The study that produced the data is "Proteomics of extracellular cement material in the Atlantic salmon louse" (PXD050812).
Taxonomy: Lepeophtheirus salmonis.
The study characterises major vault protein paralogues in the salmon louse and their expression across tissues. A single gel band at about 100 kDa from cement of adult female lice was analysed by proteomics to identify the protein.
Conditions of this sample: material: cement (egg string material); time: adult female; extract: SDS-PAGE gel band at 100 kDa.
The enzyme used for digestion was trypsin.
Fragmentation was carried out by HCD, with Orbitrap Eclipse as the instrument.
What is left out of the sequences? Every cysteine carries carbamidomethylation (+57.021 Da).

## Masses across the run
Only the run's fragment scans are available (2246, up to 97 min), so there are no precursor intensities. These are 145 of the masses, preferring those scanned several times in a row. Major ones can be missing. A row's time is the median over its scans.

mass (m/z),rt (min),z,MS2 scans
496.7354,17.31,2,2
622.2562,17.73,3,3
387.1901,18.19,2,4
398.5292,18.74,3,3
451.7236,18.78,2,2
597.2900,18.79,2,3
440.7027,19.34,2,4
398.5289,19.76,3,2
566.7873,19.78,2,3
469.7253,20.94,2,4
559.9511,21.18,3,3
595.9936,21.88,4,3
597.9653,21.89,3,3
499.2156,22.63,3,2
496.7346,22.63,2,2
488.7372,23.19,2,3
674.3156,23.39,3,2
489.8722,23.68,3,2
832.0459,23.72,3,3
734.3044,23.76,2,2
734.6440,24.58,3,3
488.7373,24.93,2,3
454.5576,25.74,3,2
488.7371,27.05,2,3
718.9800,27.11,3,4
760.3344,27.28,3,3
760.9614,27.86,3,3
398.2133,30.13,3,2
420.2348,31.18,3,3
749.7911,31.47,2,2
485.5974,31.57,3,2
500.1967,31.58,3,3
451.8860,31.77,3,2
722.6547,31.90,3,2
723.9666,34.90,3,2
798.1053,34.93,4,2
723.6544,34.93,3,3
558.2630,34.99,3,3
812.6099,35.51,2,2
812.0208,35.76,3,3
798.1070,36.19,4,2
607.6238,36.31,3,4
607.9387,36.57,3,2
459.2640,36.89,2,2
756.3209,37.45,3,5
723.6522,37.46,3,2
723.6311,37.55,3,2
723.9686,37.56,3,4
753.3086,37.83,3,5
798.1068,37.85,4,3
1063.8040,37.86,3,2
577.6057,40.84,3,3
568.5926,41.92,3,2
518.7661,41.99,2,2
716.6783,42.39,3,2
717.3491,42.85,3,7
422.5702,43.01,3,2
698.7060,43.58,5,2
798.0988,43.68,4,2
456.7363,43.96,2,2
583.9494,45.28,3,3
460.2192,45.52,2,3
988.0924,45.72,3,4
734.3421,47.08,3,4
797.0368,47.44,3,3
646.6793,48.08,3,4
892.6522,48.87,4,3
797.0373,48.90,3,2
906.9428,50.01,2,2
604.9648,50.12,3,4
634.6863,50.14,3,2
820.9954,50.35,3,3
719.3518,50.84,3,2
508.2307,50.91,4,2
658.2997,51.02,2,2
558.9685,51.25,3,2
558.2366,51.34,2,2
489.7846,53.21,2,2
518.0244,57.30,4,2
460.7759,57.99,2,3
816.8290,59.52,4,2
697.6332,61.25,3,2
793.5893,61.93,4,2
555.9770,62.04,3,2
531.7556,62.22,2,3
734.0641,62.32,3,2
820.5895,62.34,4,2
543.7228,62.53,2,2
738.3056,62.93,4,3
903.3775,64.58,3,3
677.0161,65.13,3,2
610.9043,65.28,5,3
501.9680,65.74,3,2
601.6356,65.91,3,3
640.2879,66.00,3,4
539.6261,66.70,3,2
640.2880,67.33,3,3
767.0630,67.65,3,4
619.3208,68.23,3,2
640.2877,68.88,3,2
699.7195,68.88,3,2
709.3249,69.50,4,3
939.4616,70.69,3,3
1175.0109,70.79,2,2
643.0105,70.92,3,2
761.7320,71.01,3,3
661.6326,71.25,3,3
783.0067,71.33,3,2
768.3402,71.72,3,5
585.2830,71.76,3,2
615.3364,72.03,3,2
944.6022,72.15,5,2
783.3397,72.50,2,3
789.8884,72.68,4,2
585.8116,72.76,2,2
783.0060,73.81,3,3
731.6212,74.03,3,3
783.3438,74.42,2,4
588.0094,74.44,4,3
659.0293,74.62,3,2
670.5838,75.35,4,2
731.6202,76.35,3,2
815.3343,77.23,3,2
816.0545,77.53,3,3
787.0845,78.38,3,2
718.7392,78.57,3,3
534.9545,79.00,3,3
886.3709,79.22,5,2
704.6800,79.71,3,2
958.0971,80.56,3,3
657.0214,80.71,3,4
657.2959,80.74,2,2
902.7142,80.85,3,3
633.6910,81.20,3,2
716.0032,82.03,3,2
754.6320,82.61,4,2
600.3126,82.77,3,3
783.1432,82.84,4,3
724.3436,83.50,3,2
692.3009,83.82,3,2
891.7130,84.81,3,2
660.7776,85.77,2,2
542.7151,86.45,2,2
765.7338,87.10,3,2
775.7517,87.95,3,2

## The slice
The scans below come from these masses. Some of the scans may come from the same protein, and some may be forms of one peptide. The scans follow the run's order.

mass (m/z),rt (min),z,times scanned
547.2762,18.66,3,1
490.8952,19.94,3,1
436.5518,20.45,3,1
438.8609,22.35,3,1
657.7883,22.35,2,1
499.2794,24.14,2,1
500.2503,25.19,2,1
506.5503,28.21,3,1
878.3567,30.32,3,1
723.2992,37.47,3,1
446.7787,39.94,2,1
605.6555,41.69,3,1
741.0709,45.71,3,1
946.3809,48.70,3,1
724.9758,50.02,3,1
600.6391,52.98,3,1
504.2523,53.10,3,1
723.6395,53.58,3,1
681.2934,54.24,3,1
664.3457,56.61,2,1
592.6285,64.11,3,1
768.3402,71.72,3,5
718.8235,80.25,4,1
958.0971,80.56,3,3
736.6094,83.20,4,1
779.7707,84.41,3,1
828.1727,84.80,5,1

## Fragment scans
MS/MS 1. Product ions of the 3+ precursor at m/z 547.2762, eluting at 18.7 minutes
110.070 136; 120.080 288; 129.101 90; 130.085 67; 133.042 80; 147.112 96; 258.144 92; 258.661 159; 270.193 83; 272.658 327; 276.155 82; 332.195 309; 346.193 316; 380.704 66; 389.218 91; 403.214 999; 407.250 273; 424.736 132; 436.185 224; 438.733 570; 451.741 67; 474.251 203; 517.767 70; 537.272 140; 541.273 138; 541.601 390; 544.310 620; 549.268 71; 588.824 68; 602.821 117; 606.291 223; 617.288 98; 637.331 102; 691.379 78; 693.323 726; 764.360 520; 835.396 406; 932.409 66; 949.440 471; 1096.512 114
Peptide candidates:
- IRHHFNAASGLCEK, near certain
Protein: BPTI/Kunitz inhibitor domain-containing protein (A0A0K2V3B3)
Ion assignments: 403.214 [b6++] | 693.323 [y6] | 544.310 [b4] | 438.733 [b7++] | 764.360 [y7] | 949.440 [y9] | 835.396 [y8] | 541.601 [p-NH3+++] | 272.658 [b4++] | 346.193 [b5++] | 120.080 [imm F] | 407.250 [b3] | 436.185 [y3] | 606.291 [y5] | 474.251 [b8++] | 537.272 [b10-H2O++] | 541.273 [p-H2O+++] | 110.070 [imm H] | 602.821 [b11++] | 1096.512 [y10] | 617.288 [y11++] | 147.112 [y1] | 258.144 [y2-H2O] | 129.101 [y1-H2O] | 270.193 [b2] | 276.155 [y2] | 133.042 [imm C(cam)] | 691.379 [b5] | 549.268 [y4] | 517.767 [b9++] | 130.085 [y1-NH3] | 932.409 [y9-NH3]

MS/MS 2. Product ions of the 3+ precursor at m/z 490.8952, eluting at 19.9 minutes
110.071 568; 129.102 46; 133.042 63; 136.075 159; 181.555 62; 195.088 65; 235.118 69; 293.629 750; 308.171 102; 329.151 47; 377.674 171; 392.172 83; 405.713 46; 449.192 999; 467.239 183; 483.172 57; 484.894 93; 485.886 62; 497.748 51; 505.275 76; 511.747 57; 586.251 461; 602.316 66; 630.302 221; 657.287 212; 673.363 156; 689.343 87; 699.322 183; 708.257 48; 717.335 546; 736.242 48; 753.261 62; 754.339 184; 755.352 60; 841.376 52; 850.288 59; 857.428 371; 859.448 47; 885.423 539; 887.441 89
Peptide candidates:
- RYFYSPAHGGCR, near certain
Protein: BPTI/Kunitz inhibitor domain-containing protein (A0A0K2V3B3)
Ion assignments: 449.192 [y4] | 293.629 [y5++] | 110.071 [imm H] | 717.335 [b5] | 885.423 [b7] | 586.251 [y5] | 857.428 [a7] | 630.302 [b4] | 657.287 [y6] | 754.339 [y7] | 467.239 [b3] | 699.322 [b5-H2O] | 377.674 [y7++] | 136.075 [imm Y] | 484.894 [p-H2O+++] | 689.343 [a5] | 392.172 [y3] | 195.088 [int HG] | 133.042 [imm C(cam)] | 511.747 [b8++] | 841.376 [y8] | 329.151 [y6++]

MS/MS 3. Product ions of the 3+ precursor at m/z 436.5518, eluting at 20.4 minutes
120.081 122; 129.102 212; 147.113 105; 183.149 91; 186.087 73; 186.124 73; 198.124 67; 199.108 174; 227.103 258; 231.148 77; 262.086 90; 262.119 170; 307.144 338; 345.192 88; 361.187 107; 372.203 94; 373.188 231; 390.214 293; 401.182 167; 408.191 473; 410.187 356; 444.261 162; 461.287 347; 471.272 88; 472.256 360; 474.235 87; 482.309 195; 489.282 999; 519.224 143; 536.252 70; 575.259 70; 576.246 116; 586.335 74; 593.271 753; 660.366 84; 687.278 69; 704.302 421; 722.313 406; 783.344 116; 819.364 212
Peptide candidates:
- KFNVPEGQTCK, near certain
Protein: BPTI/Kunitz inhibitor domain-containing protein (A0A0K2V3B3)
Ion assignments: 489.282 [b4] | 593.271 [y5] | 408.191 [y3] | 704.302 [y6-H2O] | 722.313 [y6] | 472.256 [b4-NH3] | 410.187 [y7++] | 461.287 [a4] | 307.144 [y2] | 390.214 [b3] | 227.103 [int PE] | 373.188 [b3-NH3] | 129.102 [y1-H2O] | 819.364 [y7] | 199.108 [int PE-CO] | 262.119 [int FN] | 401.182 [y7-H2O++] | 519.224 [y4-NH3] | 120.081 [imm F] | 576.246 [y5-NH3] | 361.187 [int FNV] | 147.113 [y1] | 372.203 [b3-H2O] | 262.086 [int TC] | 471.272 [b4-H2O] | 586.335 [b5] | 186.087 [int GQ] | 575.259 [y5-H2O] | 536.252 [y4]

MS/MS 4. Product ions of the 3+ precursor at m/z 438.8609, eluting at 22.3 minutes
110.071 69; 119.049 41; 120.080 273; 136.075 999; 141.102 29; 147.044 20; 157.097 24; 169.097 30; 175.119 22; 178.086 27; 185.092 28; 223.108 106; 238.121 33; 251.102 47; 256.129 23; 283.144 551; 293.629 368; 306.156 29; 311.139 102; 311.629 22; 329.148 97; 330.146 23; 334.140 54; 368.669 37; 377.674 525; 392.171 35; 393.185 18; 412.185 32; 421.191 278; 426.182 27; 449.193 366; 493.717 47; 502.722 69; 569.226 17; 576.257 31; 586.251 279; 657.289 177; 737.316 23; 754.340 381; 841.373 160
Compared with scan 2, this peptide measures about 156.10 Da lighter. The peaks in common include scan 2's y4, y5, y5++, y6, y6++, y7, y7++ and y8. Moved by the same mass: scan 2's b3 to 311.139 (b2 here).
Peptide candidates:
- YFYSPAHGGCR, near certain
Protein: BPTI/Kunitz inhibitor domain-containing protein (A0A0K2V3B3)
Ion assignments: 136.075 [imm Y] | 283.144 [a2] | 377.674 [y7++] | 754.340 [y7] | 293.629 [y5++] | 449.193 [y4] | 586.251 [y5] | 421.191 [y8++] | 120.080 [imm F] | 657.289 [y6] | 841.373 [y8] | 223.108 [int YS-CO] | 311.139 [b2] | 329.148 [y6++] | 502.722 [y9++] | 110.071 [imm H] | 493.717 [y9-H2O++] | 251.102 [int YS] | 392.171 [y3] | 238.121 [int SPA-H2O] | 412.185 [y8-H2O++] | 576.257 [y10++] | 169.097 [int PA] | 306.156 [int PAH] | 141.102 [int PA-CO] | 185.092 [int SP] | 157.097 [int SP-CO] | 256.129 [int SPA] | 737.316 [y7-NH3] | 175.119 [y1] | 393.185 [int SPAH] | 569.226 [y5-NH3]

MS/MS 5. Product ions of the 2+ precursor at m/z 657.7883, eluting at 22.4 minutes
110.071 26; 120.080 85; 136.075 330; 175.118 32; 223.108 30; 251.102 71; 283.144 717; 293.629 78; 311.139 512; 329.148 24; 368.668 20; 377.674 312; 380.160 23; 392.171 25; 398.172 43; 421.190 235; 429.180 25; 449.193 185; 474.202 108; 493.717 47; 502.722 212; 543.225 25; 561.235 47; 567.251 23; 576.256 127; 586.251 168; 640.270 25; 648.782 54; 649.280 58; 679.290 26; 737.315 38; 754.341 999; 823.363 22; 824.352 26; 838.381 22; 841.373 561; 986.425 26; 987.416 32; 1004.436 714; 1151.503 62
Same neutral mass as scan 4, in a different charge state and at about the same time. The peaks in common include that scan's y5++, y6++, y7, y7++, y8, y8++, y9++ and y10++.
Peptide candidates:
- YFYSPAHGGCR, near certain
Protein: BPTI/Kunitz inhibitor domain-containing protein (A0A0K2V3B3)
Ion assignments: 754.341 [y7] | 283.144 [a2] | 1004.436 [y9] | 841.373 [y8] | 311.139 [b2] | 136.075 [imm Y] | 377.674 [y7++] | 421.190 [y8++] | 502.722 [y9++] | 449.193 [y4] | 586.251 [y5] | 576.256 [y10++] | 474.202 [b3] | 120.080 [imm F] | 293.629 [y5++] | 251.102 [int YS] | 1151.503 [y10] | 649.280 [p-NH3++] | 648.782 [p-H2O++] | 493.717 [y9-H2O++] | 561.235 [b4] | 398.172 [int FYS] | 737.315 [y7-NH3] | 175.118 [y1] | 987.416 [y9-NH3] | 223.108 [int YS-CO] | 824.352 [y8-NH3] | 986.425 [y9-H2O] | 110.071 [imm H] | 640.270 [b5-H2O] | 392.171 [y3] | 543.225 [b4-H2O] | 329.148 [y6++] | 567.251 [y10-H2O++] | 380.160 [int FYS-H2O] | 823.363 [y8-H2O]

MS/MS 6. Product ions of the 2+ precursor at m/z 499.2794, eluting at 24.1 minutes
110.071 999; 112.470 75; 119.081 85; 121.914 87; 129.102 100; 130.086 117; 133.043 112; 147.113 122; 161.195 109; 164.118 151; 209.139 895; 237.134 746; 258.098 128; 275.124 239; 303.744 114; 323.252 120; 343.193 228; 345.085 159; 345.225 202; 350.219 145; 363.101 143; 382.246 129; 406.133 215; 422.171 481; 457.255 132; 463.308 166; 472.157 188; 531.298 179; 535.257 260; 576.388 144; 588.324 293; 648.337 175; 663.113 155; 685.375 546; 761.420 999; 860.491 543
Peptide candidates:
- HVILICDK, near certain
Protein: Coatomer subunit alpha (A0A0K2SYB1)
Ion assignments: 110.071 [imm H] | 761.420 [y6] | 209.139 [a2] | 237.134 [b2] | 860.491 [y7] | 422.171 [y3] | 535.257 [y4] | 648.337 [y5] | 463.308 [b4] | 350.219 [b3] | 576.388 [b5] | 147.113 [y1] | 130.086 [y1-NH3] | 133.043 [imm C(cam)] | 129.102 [y1-H2O]

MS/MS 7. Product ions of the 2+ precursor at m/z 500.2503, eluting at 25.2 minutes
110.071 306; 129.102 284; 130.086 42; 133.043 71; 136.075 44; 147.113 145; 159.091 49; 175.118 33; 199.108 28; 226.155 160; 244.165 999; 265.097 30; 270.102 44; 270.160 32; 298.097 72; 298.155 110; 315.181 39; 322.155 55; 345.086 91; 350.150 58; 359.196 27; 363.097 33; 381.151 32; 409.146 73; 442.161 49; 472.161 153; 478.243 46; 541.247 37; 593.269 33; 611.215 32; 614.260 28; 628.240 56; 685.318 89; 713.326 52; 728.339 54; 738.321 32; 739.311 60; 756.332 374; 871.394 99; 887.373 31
Peptide candidates:
- KWYYDPK, near certain
Protein: BPTI/Kunitz inhibitor domain-containing protein (A0A0K2V3B3)
Ion assignments: 244.165 [y2] | 756.332 [b5] | 129.102 [y1-H2O] | 226.155 [y2-H2O] | 147.113 [y1] | 298.155 [b2-NH3] | 871.394 [y6] | 685.318 [y5] | 739.311 [b5-NH3] | 350.150 [int WY] | 628.240 [int WYYD] | 322.155 [int WY-CO] | 728.339 [a5] | 159.091 [imm W] | 442.161 [int YYD] | 478.243 [b3] | 136.075 [imm Y] | 130.086 [y1-NH3] | 315.181 [b2] | 738.321 [b5-H2O] | 359.196 [y3]

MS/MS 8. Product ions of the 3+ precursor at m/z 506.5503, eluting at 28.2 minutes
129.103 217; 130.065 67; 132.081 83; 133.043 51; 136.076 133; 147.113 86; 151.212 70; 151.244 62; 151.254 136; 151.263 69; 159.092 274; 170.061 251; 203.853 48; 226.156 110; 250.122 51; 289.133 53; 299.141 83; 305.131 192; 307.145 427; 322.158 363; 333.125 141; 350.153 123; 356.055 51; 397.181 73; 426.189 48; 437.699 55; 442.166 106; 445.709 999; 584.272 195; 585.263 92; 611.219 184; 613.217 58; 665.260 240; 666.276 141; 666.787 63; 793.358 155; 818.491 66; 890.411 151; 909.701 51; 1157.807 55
Peptide candidates:
- WYYDPKENDCK, near certain
Protein: BPTI/Kunitz inhibitor domain-containing protein (A0A0K2V3B3)
Ion assignments: 445.709 [y7++] | 307.145 [y2] | 322.158 [a2] | 159.092 [imm W] | 665.260 [y5] | 129.103 [y1-H2O] | 584.272 [int PKEND] | 793.358 [y6] | 890.411 [y7] | 136.076 [imm Y] | 350.153 [b2] | 226.156 [int PK] | 442.166 [int YYD] | 147.113 [y1] | 397.181 [y6++] | 289.133 [y2-H2O] | 133.043 [imm C(cam)]

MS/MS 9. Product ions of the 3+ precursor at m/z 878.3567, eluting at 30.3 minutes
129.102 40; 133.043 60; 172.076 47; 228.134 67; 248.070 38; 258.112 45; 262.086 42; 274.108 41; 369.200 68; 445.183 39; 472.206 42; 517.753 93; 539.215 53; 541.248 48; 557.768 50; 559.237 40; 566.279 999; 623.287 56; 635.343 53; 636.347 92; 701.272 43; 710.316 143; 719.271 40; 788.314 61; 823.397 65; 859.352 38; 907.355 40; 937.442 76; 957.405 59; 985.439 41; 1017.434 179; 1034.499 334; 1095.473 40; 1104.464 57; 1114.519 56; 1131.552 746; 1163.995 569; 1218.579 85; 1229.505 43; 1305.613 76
Peptide candidates:
- LNEDSCTSCTCSSPPNLSCSTQK, near certain
Protein: BPTI/Kunitz inhibitor domain-containing protein (A0A0K2V3B3)
Ion assignments: 566.279 [y10++] | 1131.552 [y10] | 1034.499 [y9] | 710.316 [y6] | 517.753 [y9++] | 1218.579 [y11] | 1305.613 [y12] | 937.442 [y8] | 228.134 [b2] | 823.397 [y7] | 133.043 [imm C(cam)] | 1114.519 [y10-NH3] | 623.287 [y5] | 557.768 [y10-NH3++] | 262.086 [int CT] | 472.206 [b4] | 129.102 [y1-H2O] | 719.271 [b6] | 907.355 [b8] | 559.237 [b5] | 248.070 [int SC]

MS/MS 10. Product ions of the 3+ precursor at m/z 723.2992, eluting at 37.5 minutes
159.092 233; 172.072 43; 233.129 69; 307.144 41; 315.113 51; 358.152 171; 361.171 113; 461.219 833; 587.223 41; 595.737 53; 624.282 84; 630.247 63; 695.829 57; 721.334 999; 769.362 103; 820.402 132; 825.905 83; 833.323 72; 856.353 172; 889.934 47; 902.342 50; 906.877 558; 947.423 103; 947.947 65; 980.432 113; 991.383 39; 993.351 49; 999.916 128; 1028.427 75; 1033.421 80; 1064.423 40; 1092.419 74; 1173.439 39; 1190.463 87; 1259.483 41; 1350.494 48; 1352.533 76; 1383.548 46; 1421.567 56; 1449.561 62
Peptide candidates: no reliable match
Some peaks fit a peptide that may have been co-isolated: NGWTGRDCNECVPYPGCK (3+), giving 172.072 [b2] | 307.144 [y2] | 358.152 [b3] | 461.219 [y4] | 624.282 [y5] | 721.334 [y6] | 820.402 [y7] | 980.432 [y8] | 1190.463 [b10] | 1350.494 [b11] | 1383.548 [y11] | 1449.561 [b12]

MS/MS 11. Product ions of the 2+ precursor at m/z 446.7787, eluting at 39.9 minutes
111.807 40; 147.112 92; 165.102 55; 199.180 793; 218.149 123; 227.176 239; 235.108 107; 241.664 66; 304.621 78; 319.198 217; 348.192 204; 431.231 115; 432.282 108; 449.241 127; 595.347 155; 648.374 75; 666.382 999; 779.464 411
Peptide candidates:
- ILAYLTAK, near certain
Protein: Coatomer subunit alpha (A0A0K2SYB1)
Ion assignments: 666.382 [y6] | 199.180 [a2] | 779.464 [y7] | 227.176 [b2] | 319.198 [y3] | 348.192 [int LAY] | 595.347 [y5] | 449.241 [int AYLT] | 218.149 [y2] | 432.282 [y4] | 235.108 [int AY] | 147.112 [y1] | 648.374 [y6-H2O]

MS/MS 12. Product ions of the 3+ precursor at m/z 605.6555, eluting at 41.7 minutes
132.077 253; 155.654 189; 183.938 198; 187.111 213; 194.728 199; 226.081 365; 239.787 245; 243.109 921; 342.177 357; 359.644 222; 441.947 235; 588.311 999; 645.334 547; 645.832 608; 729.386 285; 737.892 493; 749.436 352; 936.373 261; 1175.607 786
Peptide candidates:
- NQVAINPNNTIFDAKR, very likely
Protein: Heat shock 70 kDa protein cognate 4 (HSC70, A0A0K2UBT3)
Ion assignments: 588.311 [y10++] | 243.109 [b2] | 1175.607 [y10] | 645.832 [y11++ M+1] | 645.334 [y11++] | 226.081 [b2-NH3] | 342.177 [b3] | 749.436 [y6]

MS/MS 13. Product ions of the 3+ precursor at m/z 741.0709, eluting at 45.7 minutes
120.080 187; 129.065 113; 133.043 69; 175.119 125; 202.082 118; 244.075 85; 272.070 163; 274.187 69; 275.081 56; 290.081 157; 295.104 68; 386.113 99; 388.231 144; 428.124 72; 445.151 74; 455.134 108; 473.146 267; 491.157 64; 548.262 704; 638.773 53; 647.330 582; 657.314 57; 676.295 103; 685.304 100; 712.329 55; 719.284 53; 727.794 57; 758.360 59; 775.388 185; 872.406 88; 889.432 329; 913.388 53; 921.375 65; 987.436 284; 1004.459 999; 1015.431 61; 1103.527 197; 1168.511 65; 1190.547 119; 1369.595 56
Peptide candidates: unassigned
Some peaks fit a peptide that may have been co-isolated: ECNSPSPAHGGLSCFGNSVDNQVCNVR (4+), giving 175.119 [y1] | 274.187 [y2] | 290.081 [b2] | 388.231 [y3] | 491.157 [b4] | 548.262 [y4] | 647.330 [y5] | 775.388 [y6] | 889.432 [y7] | 1004.459 [y8] | 1103.527 [y9]

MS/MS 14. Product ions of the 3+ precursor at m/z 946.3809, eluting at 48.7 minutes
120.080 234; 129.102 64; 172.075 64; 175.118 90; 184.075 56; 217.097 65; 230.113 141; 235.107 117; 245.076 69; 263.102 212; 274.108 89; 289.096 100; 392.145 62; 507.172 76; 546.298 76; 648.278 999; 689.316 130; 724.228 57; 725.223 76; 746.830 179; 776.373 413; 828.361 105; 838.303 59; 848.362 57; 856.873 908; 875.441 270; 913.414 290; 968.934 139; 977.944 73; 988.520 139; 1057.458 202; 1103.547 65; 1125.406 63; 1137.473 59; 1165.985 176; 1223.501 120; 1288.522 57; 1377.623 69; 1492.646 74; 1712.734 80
Peptide candidates:
- FDEDGCCQIGYDCNDIVKPCSER, near certain
Protein: BPTI/Kunitz inhibitor domain-containing protein (A0A0K2V3B3)
Ion assignments: 648.278 [y5] | 856.873 [y14++] | 776.373 [y6] | 913.414 [y15++] | 875.441 [y7] | 120.080 [imm F] | 263.102 [b2] | 1057.458 [y17++] | 746.830 [y12++] | 1165.985 [y19++] | 988.520 [y8] | 968.934 [y16-NH3++] | 689.316 [y11++] | 1223.501 [y20++] | 235.107 [a2] | 828.361 [y13++] | 289.096 [int CQ] | 175.118 [y1] | 1712.734 [y14] | 507.172 [b4] | 1492.646 [y12] | 1377.623 [y11] | 245.076 [int DE] | 1103.547 [y9] | 1125.406 [b9] | 392.145 [b3] | 1137.473 [y18++] | 724.228 [b6] | 848.362 [y14-NH3++]

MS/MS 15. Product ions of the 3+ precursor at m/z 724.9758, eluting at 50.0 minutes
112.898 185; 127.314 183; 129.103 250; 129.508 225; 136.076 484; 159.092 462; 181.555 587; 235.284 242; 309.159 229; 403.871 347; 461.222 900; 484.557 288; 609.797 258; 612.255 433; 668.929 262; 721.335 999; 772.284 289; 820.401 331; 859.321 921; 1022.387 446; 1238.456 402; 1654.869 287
Peptide candidates:
- YKWDTLQSEYSCCGGYR, very likely
Protein: CD63 (LSAA_7543, A0A7R8CP71)
Ion assignments: 859.321 [y7] | 461.222 [b3-NH3] | 136.076 [imm Y] | 159.092 [imm W] | 1022.387 [y8] | 612.255 [y5] | 1238.456 [y10] | 772.284 [y6]

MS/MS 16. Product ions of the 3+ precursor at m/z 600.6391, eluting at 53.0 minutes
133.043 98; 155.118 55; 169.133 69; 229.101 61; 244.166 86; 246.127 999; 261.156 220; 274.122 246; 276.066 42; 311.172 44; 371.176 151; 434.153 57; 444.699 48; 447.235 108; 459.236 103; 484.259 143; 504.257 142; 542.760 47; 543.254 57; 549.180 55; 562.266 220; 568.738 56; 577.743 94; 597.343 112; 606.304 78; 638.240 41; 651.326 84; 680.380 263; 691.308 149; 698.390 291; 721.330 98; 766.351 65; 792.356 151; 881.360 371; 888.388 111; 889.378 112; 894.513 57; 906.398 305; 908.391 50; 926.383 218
Peptide candidates:
- CPLIITPVNTEGCTPK, near certain
Protein: BPTI/Kunitz inhibitor domain-containing protein (A0A0K2V3B3)
Ion assignments: 906.398 [y8] | 698.390 [b6] | 680.380 [b6-H2O] | 562.266 [y5] | 371.176 [b3] | 792.356 [y7] | 691.308 [y6] | 484.259 [b4] | 597.343 [b5] | 889.378 [y8-NH3] | 888.388 [y8-H2O] | 133.043 [a1] | 244.166 [y2] | 894.513 [b8] | 543.254 [y10-NH3++] | 444.699 [y8-H2O++] | 542.760 [y10-H2O++] | 311.172 [int PVN]

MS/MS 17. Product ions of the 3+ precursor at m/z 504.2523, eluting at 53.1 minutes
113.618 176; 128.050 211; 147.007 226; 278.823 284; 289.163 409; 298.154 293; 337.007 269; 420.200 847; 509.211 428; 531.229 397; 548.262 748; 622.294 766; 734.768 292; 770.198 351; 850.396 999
Peptide candidates:
- DAHNALLDIQMGGR, very likely
Protein: Eukaryotic translation initiation factor 3 subunit C (A0A0K2TVA6)
Ion assignments: 850.396 [b8] | 420.200 [y4] | 622.294 [b6] | 548.262 [y5] | 509.211 [b5] | 289.163 [y3] | 531.229 [y5-NH3]

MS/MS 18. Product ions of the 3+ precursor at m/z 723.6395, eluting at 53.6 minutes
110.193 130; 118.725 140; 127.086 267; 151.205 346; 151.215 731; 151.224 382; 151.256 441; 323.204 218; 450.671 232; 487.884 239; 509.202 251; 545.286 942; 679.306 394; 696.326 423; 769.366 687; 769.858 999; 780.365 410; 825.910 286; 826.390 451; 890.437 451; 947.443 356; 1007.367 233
Peptide candidates:
- M[Oxidation]KHGEPHISEDEEDEENK, toss-up
Protein: Ribosomal L1 domaincontaining protein 1like [Megachile rotundata] (A0A0K2VBS3), if the peptide is right
Ion assignments: 696.326 [b6] | 1007.367 [y8]

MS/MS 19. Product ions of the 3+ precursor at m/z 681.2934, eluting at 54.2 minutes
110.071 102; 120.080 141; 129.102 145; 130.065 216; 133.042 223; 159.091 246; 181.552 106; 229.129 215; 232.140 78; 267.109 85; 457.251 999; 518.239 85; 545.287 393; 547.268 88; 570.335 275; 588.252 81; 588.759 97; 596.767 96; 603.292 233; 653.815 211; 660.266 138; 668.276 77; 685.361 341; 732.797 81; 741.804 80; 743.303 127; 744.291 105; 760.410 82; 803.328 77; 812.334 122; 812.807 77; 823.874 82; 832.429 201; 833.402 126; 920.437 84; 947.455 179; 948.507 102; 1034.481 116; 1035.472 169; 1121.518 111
Peptide candidates:
- QECELTCSSDFDIPQGR, near certain
Protein: BPTI/Kunitz inhibitor domain-containing protein (A0A0K2V3B3)
Ion assignments: 457.251 [y4] | 685.361 [y6] | 570.335 [y5] | 133.042 [imm C(cam)] | 229.129 [y4++] | 832.429 [y7] | 947.455 [y8] | 120.080 [imm F] | 660.266 [b5] | 743.303 [b6-H2O] | 1034.481 [y9] | 1121.518 [y10] | 744.291 [b6-NH3] | 232.140 [y2]

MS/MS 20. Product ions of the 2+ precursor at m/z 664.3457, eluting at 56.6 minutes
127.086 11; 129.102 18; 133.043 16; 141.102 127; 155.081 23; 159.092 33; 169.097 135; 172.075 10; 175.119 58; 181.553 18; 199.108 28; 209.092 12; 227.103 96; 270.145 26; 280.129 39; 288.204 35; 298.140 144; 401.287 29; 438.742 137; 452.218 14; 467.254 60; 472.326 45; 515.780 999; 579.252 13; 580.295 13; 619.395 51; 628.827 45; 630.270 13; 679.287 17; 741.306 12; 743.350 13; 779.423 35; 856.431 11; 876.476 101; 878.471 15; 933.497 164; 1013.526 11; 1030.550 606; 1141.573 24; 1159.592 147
Peptide candidates:
- APEPGPCFAIIR, near certain
Protein: BPTI/Kunitz inhibitor domain-containing protein (A0A0K2V3B3)
Ion assignments: 515.780 [y9++] | 1030.550 [y9] | 933.497 [y8] | 1159.592 [y10] | 298.140 [b3] | 438.742 [y7++] | 169.097 [b2] | 141.102 [a2] | 876.476 [y7] | 227.103 [int PE] | 467.254 [y8++] | 175.119 [y1] | 619.395 [y5] | 472.326 [y4] | 628.827 [y11++] | 280.129 [b3-H2O] | 779.423 [y6] | 288.204 [y2] | 401.287 [y3] | 199.108 [int PE-CO] | 270.145 [a3] | 1141.573 [y10-H2O] | 155.081 [int PG] | 133.043 [imm C(cam)] | 452.218 [b5] | 580.295 [y10++] | 630.270 [int PGPCFA] | 209.092 [int PE-H2O] | 1013.526 [y9-NH3] | 127.086 [int PG-CO]

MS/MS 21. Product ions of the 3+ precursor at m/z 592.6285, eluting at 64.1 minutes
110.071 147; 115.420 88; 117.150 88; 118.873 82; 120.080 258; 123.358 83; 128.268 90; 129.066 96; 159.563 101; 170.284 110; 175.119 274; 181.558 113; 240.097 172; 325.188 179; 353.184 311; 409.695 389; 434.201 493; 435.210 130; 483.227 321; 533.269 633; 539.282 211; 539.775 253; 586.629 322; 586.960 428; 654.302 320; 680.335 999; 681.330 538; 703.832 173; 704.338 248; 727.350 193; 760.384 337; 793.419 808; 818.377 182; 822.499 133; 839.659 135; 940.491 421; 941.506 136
Peptide candidates:
- QQLVDDHFLFVSGDR, near certain
Protein: arginine kinase (A0A0K2U0A1)
Ion assignments: 680.335 [y6] | 793.419 [y7] | 533.269 [y5] | 681.330 [b6-H2O] | 434.201 [y4] | 586.960 [p-NH3+++] | 940.491 [y8] | 409.695 [b7-H2O++] | 760.384 [y13++] | 586.629 [p-H2O+++] | 483.227 [b8-H2O++] | 654.302 [y11++] | 353.184 [b3-NH3] | 175.119 [y1] | 120.080 [imm F] | 539.775 [b9-H2O++] | 704.338 [y12++ M+1] | 539.282 [y9++] | 818.377 [b7-H2O] | 703.832 [y12++] | 240.097 [b2-NH3] | 110.071 [imm H]

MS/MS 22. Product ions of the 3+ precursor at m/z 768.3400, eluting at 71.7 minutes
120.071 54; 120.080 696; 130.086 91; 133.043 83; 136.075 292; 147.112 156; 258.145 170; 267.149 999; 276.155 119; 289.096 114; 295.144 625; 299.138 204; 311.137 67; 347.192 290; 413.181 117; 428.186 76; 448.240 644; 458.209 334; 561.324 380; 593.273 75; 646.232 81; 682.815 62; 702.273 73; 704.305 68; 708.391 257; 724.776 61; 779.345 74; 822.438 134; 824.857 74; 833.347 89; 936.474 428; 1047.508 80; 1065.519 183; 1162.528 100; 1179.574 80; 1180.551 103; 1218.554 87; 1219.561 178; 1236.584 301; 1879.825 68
Peptide candidates:
- FFYYTGCQGNENNFLTAEK, near certain
Protein: BPTI/Kunitz inhibitor domain-containing protein (A0A0K2V3B3)
Ion assignments: 267.149 [a2] | 120.080 [imm F] | 448.240 [y4] | 295.144 [b2] | 936.474 [y8] | 561.324 [y5] | 458.209 [b3] | 1236.584 [y11] | 136.075 [imm Y] | 347.192 [y3] | 708.391 [y6] | 1065.519 [y9] | 1219.561 [y11-NH3] | 258.145 [y2-H2O] | 147.112 [y1] | 822.438 [y7] | 276.155 [y2] | 289.096 [int CQ] | 1162.528 [y10-NH3] | 130.086 [y1-NH3] | 133.043 [imm C(cam)] | 1047.508 [y9-H2O] | 779.345 [b6] | 704.305 [b5-H2O] | 311.137 [int FY]

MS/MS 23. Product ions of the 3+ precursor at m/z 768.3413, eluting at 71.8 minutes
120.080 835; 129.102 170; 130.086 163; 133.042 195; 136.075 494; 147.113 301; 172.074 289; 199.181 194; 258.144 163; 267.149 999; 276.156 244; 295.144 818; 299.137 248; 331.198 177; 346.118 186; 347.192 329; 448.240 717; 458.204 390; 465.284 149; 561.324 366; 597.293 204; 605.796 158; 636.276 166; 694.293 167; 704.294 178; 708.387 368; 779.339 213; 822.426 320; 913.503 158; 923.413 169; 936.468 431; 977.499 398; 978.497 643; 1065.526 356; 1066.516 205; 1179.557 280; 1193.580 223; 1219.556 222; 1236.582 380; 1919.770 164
The same precursor as scan 22 and at about the same time. The peaks in common include scan 22's y3, y4, y5, y6, y7, y8, y9 and y11.
Peptide candidates:
- FFYYTGCQGNENNFLTAEK, near certain
Protein: BPTI/Kunitz inhibitor domain-containing protein (A0A0K2V3B3)
Ion assignments: 267.149 [a2] | 120.080 [imm F] | 295.144 [b2] | 448.240 [y4] | 136.075 [imm Y] | 936.468 [y8] | 458.204 [b3] | 1236.582 [y11] | 708.387 [y6] | 561.324 [y5] | 1065.526 [y9] | 347.192 [y3] | 822.426 [y7] | 147.113 [y1] | 1179.557 [y10] | 276.156 [y2] | 1219.556 [y11-NH3] | 779.339 [b6] | 133.042 [imm C(cam)] | 346.118 [int GCQ] | 704.294 [b5-H2O] | 129.102 [y1-H2O] | 923.413 [y16++] | 130.086 [y1-NH3] | 258.144 [y2-H2O]

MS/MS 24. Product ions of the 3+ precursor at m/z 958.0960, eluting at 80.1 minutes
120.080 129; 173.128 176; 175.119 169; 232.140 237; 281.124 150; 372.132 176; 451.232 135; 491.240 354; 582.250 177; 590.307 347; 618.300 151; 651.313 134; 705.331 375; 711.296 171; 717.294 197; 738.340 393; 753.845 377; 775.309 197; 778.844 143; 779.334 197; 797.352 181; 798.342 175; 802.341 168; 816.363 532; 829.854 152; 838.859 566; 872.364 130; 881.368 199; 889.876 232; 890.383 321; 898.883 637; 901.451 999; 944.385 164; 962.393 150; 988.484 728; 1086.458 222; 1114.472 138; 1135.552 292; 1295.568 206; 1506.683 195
Peptide candidates:
- TVTTEEGDEVAFSPNCFSPVDVGVCR, very likely
Protein: BPTI/Kunitz inhibitor domain-containing protein (A0A0K2V3B3)
Ion assignments: 901.451 [y8] | 988.484 [y9] | 753.845 [y13++] | 705.331 [y6] | 491.240 [y4] | 590.307 [y5] | 1135.552 [y10] | 1295.568 [y11] | 1506.683 [y13] | 797.352 [y14++] | 173.128 [a2] | 372.132 [int PNC] | 175.119 [y1] | 944.385 [b9-H2O] | 962.393 [b9] | 1114.472 [b11-H2O] | 451.232 [y8++] | 120.080 [imm F]

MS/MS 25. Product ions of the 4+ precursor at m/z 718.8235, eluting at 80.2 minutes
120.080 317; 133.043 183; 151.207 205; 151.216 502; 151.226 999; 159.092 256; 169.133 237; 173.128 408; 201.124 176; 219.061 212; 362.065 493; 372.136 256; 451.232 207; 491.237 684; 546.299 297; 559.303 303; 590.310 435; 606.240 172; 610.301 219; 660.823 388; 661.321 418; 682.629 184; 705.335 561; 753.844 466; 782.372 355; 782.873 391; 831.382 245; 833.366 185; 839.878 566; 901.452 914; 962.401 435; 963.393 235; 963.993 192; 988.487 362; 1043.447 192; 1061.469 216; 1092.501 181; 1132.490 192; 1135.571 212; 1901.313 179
The same neutral mass as scan 24, in a different charge state and at about the same time. Shared peaks include scan 24's y4, y5, y6, y8, y8++, y9, y10 and y13++.
Peptide candidates:
- TVTTEEGDEVAFSPNCFSPVDVGVCR, very likely
Protein: BPTI/Kunitz inhibitor domain-containing protein (A0A0K2V3B3)
Ion assignments: 901.452 [y8] | 491.237 [y4] | 705.335 [y6] | 753.844 [y13++] | 962.401 [b9] | 590.310 [y5] | 173.128 [a2] | 988.487 [y9] | 120.080 [imm F] | 372.136 [int PNC] | 1061.469 [b10] | 1135.571 [y10] | 451.232 [y8++] | 1043.447 [b10-H2O] | 1132.490 [b11] | 833.366 [b8] | 133.043 [imm C(cam)] | 201.124 [b2]

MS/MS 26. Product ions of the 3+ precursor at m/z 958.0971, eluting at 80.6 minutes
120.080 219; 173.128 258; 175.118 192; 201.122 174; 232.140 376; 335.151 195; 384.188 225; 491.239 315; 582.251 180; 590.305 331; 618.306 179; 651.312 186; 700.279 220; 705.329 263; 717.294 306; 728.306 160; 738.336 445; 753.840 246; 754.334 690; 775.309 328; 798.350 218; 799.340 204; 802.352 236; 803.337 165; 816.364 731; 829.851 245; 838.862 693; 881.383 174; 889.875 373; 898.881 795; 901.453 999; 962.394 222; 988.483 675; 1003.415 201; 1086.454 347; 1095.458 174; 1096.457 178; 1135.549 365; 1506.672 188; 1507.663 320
The same precursor as scan 24 and at about the same time. Recurring here: scan 24's y4, y5, y6, y8, y9, y10, y13 and y13++.
Peptide candidates:
- TVTTEEGDEVAFSPNCFSPVDVGVCR, very likely
Protein: BPTI/Kunitz inhibitor domain-containing protein (A0A0K2V3B3)
Ion assignments: 901.453 [y8] | 988.483 [y9] | 1135.549 [y10] | 590.305 [y5] | 1507.663 [y13 M+1] | 491.239 [y4] | 705.329 [y6] | 173.128 [a2] | 753.840 [y13++] | 962.394 [b9] | 120.080 [imm F] | 335.151 [y2] | 175.118 [y1] | 1506.672 [y13] | 201.122 [b2]

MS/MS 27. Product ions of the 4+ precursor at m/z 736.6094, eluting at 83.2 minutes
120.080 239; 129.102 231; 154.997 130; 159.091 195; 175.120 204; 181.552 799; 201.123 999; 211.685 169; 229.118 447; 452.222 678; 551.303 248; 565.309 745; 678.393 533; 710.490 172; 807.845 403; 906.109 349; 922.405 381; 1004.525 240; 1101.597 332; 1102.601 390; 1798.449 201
Peptide candidates:
- DLMFMSHLQDTVTHADPPTQILYNR, very likely
Protein: Eukaryotic translation initiation factor 3 subunit C (A0A0K2TVA6)
Ion assignments: 201.123 [a2] | 565.309 [y4] | 452.222 [y3] | 678.393 [y5] | 229.118 [b2] | 1102.601 [y9 M+1] | 1101.597 [y9] | 551.303 [y9++] | 120.080 [imm F] | 175.120 [y1]

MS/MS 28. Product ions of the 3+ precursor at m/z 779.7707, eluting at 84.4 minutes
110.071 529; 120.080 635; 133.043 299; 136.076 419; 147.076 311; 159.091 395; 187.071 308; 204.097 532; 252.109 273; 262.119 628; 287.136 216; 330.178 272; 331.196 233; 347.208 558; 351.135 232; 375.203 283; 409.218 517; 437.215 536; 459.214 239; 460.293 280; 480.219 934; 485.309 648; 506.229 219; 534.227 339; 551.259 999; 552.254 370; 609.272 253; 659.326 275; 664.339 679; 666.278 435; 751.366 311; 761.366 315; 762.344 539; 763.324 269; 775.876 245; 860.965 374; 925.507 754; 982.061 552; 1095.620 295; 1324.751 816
Peptide candidates:
- FGGLLIQFHPSLQEALTPQLK, very likely
Protein: TATA-binding protein interacting (TIP20) domain-containing protein (A0A0K2TFK9)
Ion assignments: 1324.751 [y12] | 925.507 [y16++] | 485.309 [y4] | 120.080 [imm F] | 262.119 [b3] | 347.208 [a4] | 982.061 [y17++] | 110.071 [imm H] | 1095.620 [y20++] | 375.203 [b4]

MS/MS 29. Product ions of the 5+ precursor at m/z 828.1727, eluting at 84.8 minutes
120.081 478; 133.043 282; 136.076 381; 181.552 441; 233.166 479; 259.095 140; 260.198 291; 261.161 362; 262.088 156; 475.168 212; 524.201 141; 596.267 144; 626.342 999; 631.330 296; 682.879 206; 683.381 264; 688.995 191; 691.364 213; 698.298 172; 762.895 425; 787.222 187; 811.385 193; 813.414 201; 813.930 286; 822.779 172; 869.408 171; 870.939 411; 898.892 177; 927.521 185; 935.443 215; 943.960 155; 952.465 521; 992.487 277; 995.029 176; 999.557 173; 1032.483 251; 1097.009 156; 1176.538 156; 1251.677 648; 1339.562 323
Peptide candidates:
- FIYGGCLGNENNFLSEEECYDTCLPNLVHSQTDLK, very likely
Protein: BPTI/Kunitz inhibitor domain-containing protein (A0A0K2V3B3)
Ion assignments: 626.342 [y11++] | 1251.677 [y11] | 952.465 [y16++] | 233.166 [a2] | 120.081 [imm F] | 762.895 [y13++] | 870.939 [y15++] | 136.076 [imm Y] | 261.161 [b2] | 1339.562 [b12] | 260.198 [y2] | 133.043 [imm C(cam)] | 683.381 [y12++ M+1] | 1032.483 [y17++] | 691.364 [y6] | 475.168 [int SEEE] | 682.879 [y12++] | 813.414 [y14++] | 811.385 [b7] | 698.298 [b6] | 1097.009 [y18++] | 262.088 [int TC] | 943.960 [y16-NH3++] | 259.095 [int EE]

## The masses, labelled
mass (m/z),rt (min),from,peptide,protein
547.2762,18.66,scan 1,IRHHFNAASGLCEK,BPTI/Kunitz inhibitor domain-containing protein (A0A0K2V3B3)
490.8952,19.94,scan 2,RYFYSPAHGGCR,BPTI/Kunitz inhibitor domain-containing protein (A0A0K2V3B3)
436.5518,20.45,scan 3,KFNVPEGQTCK,BPTI/Kunitz inhibitor domain-containing protein (A0A0K2V3B3)
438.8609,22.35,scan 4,YFYSPAHGGCR,BPTI/Kunitz inhibitor domain-containing protein (A0A0K2V3B3)
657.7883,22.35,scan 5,YFYSPAHGGCR,BPTI/Kunitz inhibitor domain-containing protein (A0A0K2V3B3)
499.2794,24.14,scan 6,HVILICDK,Coatomer subunit alpha (A0A0K2SYB1)
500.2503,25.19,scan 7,KWYYDPK,BPTI/Kunitz inhibitor domain-containing protein (A0A0K2V3B3)
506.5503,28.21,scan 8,WYYDPKENDCK,BPTI/Kunitz inhibitor domain-containing protein (A0A0K2V3B3)
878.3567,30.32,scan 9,LNEDSCTSCTCSSPPNLSCSTQK,BPTI/Kunitz inhibitor domain-containing protein (A0A0K2V3B3)
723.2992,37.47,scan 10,unassigned,-
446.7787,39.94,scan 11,ILAYLTAK,Coatomer subunit alpha (A0A0K2SYB1)
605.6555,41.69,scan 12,NQVAINPNNTIFDAKR,HSC70
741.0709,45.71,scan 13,unassigned,-
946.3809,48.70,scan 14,FDEDGCCQIGYDCNDIVKPCSER,BPTI/Kunitz inhibitor domain-containing protein (A0A0K2V3B3)
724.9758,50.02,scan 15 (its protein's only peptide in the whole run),YKWDTLQSEYSCCGGYR,CD63 (A0A7R8CP71) (rests on one peptide)
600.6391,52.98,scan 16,CPLIITPVNTEGCTPK,BPTI/Kunitz inhibitor domain-containing protein (A0A0K2V3B3)
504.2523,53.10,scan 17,DAHNALLDIQMGGR,Eukaryotic translation initiation factor 3 subunit C (A0A0K2TVA6)
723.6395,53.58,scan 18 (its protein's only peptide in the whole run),M[Oxidation]KHGEPHISEDEEDEENK (only a guess),"Ribosomal L1 domaincontaining protein 1like [Megachile rotundata] (A0A0K2VBS3), if the peptide is right (rests on one peptide)"
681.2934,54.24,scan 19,QECELTCSSDFDIPQGR,BPTI/Kunitz inhibitor domain-containing protein (A0A0K2V3B3)
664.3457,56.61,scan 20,APEPGPCFAIIR,BPTI/Kunitz inhibitor domain-containing protein (A0A0K2V3B3)
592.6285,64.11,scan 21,QQLVDDHFLFVSGDR,arginine kinase (A0A0K2U0A1)
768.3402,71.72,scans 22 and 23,FFYYTGCQGNENNFLTAEK,BPTI/Kunitz inhibitor domain-containing protein (A0A0K2V3B3)
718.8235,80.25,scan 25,TVTTEEGDEVAFSPNCFSPVDVGVCR,BPTI/Kunitz inhibitor domain-containing protein (A0A0K2V3B3)
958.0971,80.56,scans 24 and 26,TVTTEEGDEVAFSPNCFSPVDVGVCR,BPTI/Kunitz inhibitor domain-containing protein (A0A0K2V3B3)
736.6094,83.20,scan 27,DLMFMSHLQDTVTHADPPTQILYNR,Eukaryotic translation initiation factor 3 subunit C (A0A0K2TVA6)
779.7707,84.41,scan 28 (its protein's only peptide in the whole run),FGGLLIQFHPSLQEALTPQLK,TATA-binding protein interacting (TIP20) domain-containing protein (A0A0K2TFK9) (rests on one peptide)
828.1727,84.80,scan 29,FIYGGCLGNENNFLSEEECYDTCLPNLVHSQTDLK,BPTI/Kunitz inhibitor domain-containing protein (A0A0K2V3B3)

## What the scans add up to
- Scans 1, 2, 3, 4, 5, 7, 8, 9, 14, 16, 19, 20, 22, 23, 24, 25, 26 and 29: 14 peptides of BPTI/Kunitz inhibitor domain-containing protein (A0A0K2V3B3). These scans cover residues 881-911, 1009-1032, 1050-1066, 1156-1181, 1185-1233, 1261-1322 and 1328-1338 of its 1353 residues.
- Scans 6 and 11: 2 peptides of Coatomer subunit alpha (A0A0K2SYB1). These scans cover residues 476-483 and 723-730 of its 1192 residues.
- Scans 17 and 27: 2 peptides of Eukaryotic translation initiation factor 3 subunit C (A0A0K2TVA6). These scans cover residues 544-568 and 585-598 of its 911 residues.